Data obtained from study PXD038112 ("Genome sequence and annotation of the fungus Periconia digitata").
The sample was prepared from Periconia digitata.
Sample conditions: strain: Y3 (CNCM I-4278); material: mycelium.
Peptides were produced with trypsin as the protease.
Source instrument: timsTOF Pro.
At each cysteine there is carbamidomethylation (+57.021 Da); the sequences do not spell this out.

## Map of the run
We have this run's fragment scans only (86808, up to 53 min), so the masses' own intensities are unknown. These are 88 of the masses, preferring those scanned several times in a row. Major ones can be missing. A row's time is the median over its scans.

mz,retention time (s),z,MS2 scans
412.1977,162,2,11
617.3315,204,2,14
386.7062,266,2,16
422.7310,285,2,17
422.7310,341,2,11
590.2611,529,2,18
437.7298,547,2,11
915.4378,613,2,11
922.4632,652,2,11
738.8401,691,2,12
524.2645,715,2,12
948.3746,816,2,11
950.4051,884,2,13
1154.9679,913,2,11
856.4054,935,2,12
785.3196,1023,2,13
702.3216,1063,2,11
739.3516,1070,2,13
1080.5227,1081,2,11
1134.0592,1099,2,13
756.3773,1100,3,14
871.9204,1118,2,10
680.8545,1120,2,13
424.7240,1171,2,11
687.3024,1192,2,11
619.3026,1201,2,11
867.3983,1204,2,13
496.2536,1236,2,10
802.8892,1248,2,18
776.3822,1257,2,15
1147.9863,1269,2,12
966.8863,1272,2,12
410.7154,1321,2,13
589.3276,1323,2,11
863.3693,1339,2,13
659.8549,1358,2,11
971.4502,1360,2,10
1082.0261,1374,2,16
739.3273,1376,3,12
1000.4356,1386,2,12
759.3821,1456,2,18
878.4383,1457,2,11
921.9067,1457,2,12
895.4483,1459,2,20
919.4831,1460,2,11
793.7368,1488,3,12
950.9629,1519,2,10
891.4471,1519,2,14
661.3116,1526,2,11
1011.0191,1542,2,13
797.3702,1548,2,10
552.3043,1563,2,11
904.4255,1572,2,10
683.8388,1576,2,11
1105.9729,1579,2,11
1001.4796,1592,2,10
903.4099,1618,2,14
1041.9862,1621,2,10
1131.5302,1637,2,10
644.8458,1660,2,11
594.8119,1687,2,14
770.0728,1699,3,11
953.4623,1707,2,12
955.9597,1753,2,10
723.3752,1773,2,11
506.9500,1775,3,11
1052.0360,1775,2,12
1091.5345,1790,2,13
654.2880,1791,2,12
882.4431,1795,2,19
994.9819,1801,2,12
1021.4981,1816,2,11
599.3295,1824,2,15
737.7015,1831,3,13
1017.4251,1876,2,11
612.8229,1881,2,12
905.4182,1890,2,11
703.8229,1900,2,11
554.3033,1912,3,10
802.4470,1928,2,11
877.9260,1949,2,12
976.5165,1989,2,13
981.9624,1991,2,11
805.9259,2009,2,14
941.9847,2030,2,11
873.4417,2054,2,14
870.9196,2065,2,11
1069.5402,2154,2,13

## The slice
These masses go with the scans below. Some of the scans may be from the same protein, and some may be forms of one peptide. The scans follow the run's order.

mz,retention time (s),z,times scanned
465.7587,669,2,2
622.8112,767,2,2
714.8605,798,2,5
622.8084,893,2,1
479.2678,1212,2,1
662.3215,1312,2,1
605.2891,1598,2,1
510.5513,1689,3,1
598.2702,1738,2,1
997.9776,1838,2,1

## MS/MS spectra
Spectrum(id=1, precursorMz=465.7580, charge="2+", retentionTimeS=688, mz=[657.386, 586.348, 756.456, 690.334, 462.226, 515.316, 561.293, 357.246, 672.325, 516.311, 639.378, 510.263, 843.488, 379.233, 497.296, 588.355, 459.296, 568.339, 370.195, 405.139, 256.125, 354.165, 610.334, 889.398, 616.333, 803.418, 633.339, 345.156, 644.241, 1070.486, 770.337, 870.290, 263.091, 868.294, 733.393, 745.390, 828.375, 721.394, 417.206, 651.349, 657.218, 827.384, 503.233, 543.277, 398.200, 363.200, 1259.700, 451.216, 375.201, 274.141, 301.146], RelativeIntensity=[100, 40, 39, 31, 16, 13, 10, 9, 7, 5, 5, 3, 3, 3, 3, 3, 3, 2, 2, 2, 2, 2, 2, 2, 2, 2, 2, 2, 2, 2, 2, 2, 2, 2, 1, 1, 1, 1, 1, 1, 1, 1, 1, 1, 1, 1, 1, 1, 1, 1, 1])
Ion assignments:
256.125 b3-H2O
274.141 b3
301.146 int. AAGT
357.246 y3
398.200 b5-H2O
497.296 y5-H2O
515.316 y5
568.339 y6-H2O
586.348 y6
639.378 y7-H2O
657.386 y7
756.456 y8
843.488 y9
Possible sequences:
  SSVAAGTPLK (confident, 99%)
From: Large ribosomal subunit protein mL54 (PDIGIT_LOCUS1788, A0A9W4U5J2)

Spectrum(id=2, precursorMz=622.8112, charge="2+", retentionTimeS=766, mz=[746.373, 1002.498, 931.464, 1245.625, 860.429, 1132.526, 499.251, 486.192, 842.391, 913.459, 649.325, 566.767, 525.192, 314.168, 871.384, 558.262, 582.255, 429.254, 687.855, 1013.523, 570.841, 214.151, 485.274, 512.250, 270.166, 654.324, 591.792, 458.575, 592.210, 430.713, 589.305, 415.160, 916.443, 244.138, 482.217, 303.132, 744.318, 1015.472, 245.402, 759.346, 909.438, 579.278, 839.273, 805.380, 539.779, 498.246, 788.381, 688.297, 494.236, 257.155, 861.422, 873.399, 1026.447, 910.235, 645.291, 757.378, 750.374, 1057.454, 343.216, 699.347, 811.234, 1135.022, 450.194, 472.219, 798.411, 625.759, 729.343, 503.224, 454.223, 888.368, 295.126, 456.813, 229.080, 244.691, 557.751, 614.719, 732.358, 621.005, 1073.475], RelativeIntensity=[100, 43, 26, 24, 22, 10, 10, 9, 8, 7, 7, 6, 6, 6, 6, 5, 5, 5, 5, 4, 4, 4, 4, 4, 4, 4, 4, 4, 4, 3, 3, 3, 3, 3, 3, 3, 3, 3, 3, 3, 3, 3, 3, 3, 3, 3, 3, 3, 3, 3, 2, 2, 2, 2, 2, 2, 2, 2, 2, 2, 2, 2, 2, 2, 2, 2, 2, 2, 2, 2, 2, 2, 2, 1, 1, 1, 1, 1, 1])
Ion assignments:
314.168 b3
429.254 y4
430.713 y8++
482.217 b5-NH3
499.251 b5
503.224 int. PGYNA
557.751 y11-NH3++
579.278 b6-NH3
649.325 y6
729.343 y7-NH3
746.373 y7
860.429 y8
931.464 y9
1002.498 y10
Possible sequences:
  LEAANPGYNAPK (confident, 99%)
From: Large ribosomal subunit protein mL54 (PDIGIT_LOCUS1788, A0A9W4U5J2)

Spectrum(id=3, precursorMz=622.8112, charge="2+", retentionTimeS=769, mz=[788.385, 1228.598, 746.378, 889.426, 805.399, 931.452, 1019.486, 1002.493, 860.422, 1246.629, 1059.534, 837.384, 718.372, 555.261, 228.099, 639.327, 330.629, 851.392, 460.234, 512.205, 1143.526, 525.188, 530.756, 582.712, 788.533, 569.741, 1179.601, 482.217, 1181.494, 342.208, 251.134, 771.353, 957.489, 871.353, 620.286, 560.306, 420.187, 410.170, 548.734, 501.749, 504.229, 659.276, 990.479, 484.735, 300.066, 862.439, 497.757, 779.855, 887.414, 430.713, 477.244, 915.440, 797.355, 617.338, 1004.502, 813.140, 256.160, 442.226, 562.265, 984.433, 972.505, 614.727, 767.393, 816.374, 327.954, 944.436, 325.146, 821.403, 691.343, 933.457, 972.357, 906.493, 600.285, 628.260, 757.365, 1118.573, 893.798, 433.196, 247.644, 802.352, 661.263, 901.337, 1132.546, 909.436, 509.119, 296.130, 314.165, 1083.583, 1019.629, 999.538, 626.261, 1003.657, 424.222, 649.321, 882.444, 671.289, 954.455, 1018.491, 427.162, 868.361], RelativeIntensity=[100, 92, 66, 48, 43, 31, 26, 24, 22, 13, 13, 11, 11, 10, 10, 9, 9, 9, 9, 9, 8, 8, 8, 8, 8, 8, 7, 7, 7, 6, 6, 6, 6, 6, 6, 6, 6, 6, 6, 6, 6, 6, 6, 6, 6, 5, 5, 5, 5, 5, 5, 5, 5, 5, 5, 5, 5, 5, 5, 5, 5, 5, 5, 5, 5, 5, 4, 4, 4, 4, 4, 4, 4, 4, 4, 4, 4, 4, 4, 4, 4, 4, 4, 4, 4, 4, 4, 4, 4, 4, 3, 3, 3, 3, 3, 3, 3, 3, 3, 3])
The same precursor as scan 2 and at about the same time. The peaks in common include scan 2's b3, y6, y7, y8, y8++, y9 and y10.
Ion assignments:
314.165 b3
430.713 y8++
482.217 b5-NH3
501.749 y10++
649.321 y6
746.378 y7
788.385 a8
816.374 b8
860.422 y8
931.452 y9
984.433 b10-NH3
1002.493 y10
Possible sequences:
  LEAANPGYNAPK (confident, 99%)
From: Large ribosomal subunit protein mL54 (PDIGIT_LOCUS1788, A0A9W4U5J2)

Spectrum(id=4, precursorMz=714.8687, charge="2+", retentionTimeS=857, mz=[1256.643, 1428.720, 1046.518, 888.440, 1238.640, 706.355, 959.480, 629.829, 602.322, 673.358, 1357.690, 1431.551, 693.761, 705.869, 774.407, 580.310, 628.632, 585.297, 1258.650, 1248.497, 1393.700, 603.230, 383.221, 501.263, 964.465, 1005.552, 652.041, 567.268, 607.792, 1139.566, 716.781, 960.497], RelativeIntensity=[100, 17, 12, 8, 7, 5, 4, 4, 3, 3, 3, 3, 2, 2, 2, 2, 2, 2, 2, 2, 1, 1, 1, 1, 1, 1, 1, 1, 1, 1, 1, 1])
Ion assignments:
383.221 b4
580.310 y12++
585.297 y6-NH3
602.322 y6
673.358 y7
705.869 precursor-H2O++
706.355 precursor-NH3++
774.407 y8
888.440 y9
959.480 y10
1046.518 y11
1139.566 b13-H2O
1238.640 y13-H2O
1256.643 y13
1357.690 y14
Possible sequences:
  ATPISANTATASAPR (confident, 99%)
From: Large ribosomal subunit protein mL54 (PDIGIT_LOCUS1788, A0A9W4U5J2)

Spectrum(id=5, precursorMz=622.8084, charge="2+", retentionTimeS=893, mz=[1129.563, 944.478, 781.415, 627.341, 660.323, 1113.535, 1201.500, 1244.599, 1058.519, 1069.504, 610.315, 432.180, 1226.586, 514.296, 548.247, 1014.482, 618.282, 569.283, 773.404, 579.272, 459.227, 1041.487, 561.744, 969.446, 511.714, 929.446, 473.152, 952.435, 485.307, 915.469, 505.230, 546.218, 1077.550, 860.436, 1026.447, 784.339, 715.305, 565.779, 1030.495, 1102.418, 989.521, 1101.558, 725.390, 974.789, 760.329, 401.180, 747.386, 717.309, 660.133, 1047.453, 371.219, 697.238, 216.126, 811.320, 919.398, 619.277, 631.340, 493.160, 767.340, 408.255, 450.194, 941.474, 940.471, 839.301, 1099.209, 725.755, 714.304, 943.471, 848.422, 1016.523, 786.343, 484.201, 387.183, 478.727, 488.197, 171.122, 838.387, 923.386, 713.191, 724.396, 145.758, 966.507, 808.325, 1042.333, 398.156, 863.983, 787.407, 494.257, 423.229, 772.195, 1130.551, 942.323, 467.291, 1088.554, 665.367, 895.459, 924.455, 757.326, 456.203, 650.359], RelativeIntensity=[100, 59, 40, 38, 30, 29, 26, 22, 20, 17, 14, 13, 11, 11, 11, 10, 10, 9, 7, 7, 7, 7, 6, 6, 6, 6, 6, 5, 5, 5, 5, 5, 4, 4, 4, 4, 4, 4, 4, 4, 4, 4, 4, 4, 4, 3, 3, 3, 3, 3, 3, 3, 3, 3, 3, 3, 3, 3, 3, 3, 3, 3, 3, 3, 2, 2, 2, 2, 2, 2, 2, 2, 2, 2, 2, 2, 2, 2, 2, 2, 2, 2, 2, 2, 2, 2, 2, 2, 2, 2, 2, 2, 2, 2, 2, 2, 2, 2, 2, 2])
Ion assignments:
610.315 b6-NH3
618.282 y6
627.341 b6
715.305 y7-NH3
724.396 b7
781.415 b8
786.343 y8-NH3
944.478 b9
1041.487 b10-NH3
1058.519 b10
1101.558 a11
1129.563 b11
Possible sequences:
  KLEAANPGYNAP (confident, 98%)
From: Large ribosomal subunit protein mL54 (PDIGIT_LOCUS1788, A0A9W4U5J2)

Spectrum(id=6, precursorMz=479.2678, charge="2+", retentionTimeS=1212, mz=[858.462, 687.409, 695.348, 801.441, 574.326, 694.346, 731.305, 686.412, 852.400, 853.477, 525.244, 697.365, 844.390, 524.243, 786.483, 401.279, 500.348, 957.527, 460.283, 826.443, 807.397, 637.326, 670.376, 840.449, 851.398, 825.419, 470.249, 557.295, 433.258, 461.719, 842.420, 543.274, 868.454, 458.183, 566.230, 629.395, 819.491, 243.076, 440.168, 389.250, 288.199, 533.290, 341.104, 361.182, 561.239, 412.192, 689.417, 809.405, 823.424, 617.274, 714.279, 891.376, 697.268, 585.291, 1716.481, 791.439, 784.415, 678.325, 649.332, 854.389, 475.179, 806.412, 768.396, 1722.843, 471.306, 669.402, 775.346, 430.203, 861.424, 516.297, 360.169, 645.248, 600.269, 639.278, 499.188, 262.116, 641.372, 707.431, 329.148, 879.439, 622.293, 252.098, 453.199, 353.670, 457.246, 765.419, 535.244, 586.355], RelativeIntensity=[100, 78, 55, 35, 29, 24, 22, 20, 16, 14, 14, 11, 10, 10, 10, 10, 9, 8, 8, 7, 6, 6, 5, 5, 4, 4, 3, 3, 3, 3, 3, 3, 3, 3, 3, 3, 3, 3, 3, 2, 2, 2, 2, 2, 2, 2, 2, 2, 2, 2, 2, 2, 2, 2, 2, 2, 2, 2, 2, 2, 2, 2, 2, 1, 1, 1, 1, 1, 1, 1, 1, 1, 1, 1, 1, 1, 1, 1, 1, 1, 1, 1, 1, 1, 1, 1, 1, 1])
Ion assignments:
288.199 y2
329.148 b4
401.279 y3
440.168 b5-H2O
458.183 b5
500.348 y4
629.395 y5
686.412 y6
765.419 b8-H2O
784.415 y7-NH3
801.441 y7
840.449 y8-H2O
858.462 y8
957.527 precursor
Possible sequences:
  VGDGEVLLR (confident, 99%)
From: Methyltransferase domain-containing protein (PDIGIT_LOCUS14106, A0A9W4URQ0)
Likely interfering peptide: NFGLYGER/2 at m/z 478.23, with b2 262.116, y3 361.182, y4 524.243, y5 637.326, y6 694.346

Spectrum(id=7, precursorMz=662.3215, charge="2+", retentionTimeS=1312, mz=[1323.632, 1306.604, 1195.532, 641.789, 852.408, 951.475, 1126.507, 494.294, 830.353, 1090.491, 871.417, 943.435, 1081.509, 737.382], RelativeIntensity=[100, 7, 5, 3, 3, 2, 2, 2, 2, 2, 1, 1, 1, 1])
Ion assignments:
494.294 y4
737.382 y7
830.353 b8
852.408 y8
943.435 b9
951.475 y9
1090.491 b10
1195.532 y11
1323.632 precursor
Possible sequences:
  KDEVDAGDLFSK (fairly confident, 90%)
From: Large ribosomal subunit protein mL54 (PDIGIT_LOCUS1788, A0A9W4U5J2)

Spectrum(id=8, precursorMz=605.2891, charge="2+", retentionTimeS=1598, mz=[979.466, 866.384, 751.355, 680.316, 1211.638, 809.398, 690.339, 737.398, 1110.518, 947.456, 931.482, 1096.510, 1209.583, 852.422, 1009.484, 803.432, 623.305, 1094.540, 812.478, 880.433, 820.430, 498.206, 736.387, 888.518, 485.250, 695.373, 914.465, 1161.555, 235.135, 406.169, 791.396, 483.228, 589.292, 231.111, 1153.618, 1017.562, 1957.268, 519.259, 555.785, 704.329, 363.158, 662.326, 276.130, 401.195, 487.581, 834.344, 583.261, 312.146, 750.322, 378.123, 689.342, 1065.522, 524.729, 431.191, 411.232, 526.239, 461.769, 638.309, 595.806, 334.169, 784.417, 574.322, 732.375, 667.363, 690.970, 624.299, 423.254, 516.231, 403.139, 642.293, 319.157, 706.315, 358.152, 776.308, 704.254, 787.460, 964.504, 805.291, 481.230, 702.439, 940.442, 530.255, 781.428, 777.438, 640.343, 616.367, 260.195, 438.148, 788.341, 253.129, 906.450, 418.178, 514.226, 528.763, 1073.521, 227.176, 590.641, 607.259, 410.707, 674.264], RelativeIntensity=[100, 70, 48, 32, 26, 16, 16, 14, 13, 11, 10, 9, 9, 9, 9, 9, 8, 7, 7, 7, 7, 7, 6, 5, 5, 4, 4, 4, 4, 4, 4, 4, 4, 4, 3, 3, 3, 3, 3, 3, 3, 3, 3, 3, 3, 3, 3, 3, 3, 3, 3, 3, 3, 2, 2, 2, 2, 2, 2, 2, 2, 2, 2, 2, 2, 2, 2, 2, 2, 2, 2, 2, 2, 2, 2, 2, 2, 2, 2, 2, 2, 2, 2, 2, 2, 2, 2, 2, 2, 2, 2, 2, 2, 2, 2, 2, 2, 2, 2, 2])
Ion assignments:
231.111 b2
276.130 int. AGF
431.191 int. MLDA
481.230 y9-H2O++
530.255 b5
623.305 y5
662.326 y6-H2O
680.316 y6
751.355 y7
866.384 y8
979.466 y9
1110.518 y10
Possible sequences:
  VMLDAGFAEEK (confident, 99%)
From: Methyltransferase domain-containing protein (PDIGIT_LOCUS14106, A0A9W4URQ0)

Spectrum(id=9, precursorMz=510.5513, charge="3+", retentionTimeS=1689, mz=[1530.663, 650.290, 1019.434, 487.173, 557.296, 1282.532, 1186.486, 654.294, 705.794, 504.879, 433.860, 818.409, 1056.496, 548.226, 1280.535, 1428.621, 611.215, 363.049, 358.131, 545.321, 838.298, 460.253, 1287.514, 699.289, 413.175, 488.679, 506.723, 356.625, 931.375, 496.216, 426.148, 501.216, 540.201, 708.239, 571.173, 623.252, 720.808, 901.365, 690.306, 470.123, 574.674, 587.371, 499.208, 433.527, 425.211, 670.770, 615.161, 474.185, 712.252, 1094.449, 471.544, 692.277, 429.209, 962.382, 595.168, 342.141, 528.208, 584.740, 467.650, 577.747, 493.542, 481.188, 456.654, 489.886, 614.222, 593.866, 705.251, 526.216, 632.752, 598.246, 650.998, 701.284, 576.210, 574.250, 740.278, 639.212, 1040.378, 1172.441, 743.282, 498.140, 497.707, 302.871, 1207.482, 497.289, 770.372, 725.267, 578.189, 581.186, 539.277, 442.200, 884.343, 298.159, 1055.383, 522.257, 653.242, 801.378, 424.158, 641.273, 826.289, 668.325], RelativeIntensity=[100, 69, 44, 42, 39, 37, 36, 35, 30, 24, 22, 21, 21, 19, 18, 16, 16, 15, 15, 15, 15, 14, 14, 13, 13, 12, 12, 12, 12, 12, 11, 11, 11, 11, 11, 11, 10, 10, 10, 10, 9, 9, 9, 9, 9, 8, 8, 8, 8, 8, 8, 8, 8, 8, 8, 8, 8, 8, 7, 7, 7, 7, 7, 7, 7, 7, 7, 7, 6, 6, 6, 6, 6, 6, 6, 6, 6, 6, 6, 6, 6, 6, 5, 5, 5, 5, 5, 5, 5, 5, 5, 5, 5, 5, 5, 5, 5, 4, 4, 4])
Ion assignments: -
Possible sequences: not identified

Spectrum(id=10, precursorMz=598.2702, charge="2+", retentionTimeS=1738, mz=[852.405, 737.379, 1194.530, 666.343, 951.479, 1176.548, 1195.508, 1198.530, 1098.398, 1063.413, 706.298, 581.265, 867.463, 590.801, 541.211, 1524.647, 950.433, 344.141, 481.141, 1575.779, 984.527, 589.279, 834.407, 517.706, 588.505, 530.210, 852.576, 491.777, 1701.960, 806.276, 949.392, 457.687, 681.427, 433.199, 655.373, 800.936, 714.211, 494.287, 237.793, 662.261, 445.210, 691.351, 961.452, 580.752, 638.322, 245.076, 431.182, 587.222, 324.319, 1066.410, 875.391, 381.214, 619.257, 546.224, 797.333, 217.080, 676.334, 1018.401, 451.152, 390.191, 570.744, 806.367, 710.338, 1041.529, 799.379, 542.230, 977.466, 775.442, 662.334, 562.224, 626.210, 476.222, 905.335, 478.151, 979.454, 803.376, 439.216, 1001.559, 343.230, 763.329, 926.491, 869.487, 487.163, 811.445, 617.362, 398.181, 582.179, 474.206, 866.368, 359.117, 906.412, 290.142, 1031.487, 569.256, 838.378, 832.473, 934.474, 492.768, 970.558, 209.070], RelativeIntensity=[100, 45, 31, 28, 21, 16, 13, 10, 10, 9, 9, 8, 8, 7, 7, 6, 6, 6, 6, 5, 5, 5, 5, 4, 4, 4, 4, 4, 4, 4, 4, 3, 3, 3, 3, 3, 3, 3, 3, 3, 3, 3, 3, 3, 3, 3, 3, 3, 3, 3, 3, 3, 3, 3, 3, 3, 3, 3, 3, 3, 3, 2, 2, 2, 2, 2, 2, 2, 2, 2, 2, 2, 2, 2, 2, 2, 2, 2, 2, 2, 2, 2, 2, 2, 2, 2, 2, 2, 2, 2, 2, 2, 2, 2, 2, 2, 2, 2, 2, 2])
Compared with scan 7, this peptide measures about 128.10 Da lighter. Shared peaks include that scan's y7, y8 and y9.
Ion assignments:
217.080 a2
245.076 b2
344.141 b3
359.117 int. DAGD
381.214 y3
530.210 b5
587.222 b6
589.279 precursor-H2O++
666.343 y6
737.379 y7
797.333 b8-H2O
834.407 y8-H2O
852.405 y8
951.479 y9
Possible sequences:
  DEVDAGDLFSK (confident, 99%)
From: Large ribosomal subunit protein mL54 (PDIGIT_LOCUS1788, A0A9W4U5J2)

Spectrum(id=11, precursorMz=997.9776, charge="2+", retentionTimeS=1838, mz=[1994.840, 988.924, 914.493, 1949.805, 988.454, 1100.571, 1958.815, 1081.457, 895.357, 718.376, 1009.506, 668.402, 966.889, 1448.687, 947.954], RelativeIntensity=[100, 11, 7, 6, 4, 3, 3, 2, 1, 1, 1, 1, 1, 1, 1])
Ion assignments:
718.376 y6
914.493 y8
1081.457 b10
1100.571 y9
Possible sequences:
  FSTDATSNAWPVTISNQR (tentative, 60%)
From: Methyltransferase domain-containing protein (PDIGIT_LOCUS14106, A0A9W4URQ0), if the peptide is right

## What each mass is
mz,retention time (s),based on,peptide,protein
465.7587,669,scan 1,SSVAAGTPLK,Large ribosomal subunit protein mL54 (A0A9W4U5J2)
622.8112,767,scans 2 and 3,LEAANPGYNAPK,Large ribosomal subunit protein mL54 (A0A9W4U5J2)
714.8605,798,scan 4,ATPISANTATASAPR,Large ribosomal subunit protein mL54 (A0A9W4U5J2)
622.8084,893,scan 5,KLEAANPGYNAP,Large ribosomal subunit protein mL54 (A0A9W4U5J2)
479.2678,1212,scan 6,VGDGEVLLR,Methyltransferase domain-containing protein (A0A9W4URQ0)
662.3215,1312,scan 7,KDEVDAGDLFSK,Large ribosomal subunit protein mL54 (A0A9W4U5J2)
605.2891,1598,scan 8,VMLDAGFAEEK,Methyltransferase domain-containing protein (A0A9W4URQ0)
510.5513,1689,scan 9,not assigned,-
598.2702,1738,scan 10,DEVDAGDLFSK,Large ribosomal subunit protein mL54 (A0A9W4U5J2)
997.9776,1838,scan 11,FSTDATSNAWPVTISNQR (uncertain),"Methyltransferase domain-containing protein (A0A9W4URQ0), if the peptide is right"

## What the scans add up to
- Scans 1, 2, 3, 4, 5, 7 and 10: 6 peptides of Large ribosomal subunit protein mL54 (PDIGIT_LOCUS1788, A0A9W4U5J2). These scans cover residues 56-70, 122-131, 164-175 and 189-201 of its 253 residues.
- Scans 6 and 8: 2 peptides of Methyltransferase domain-containing protein (PDIGIT_LOCUS14106, A0A9W4URQ0). These scans cover residues 196-206 and 272-280 of its 290 residues. Scan 11 may belong here too.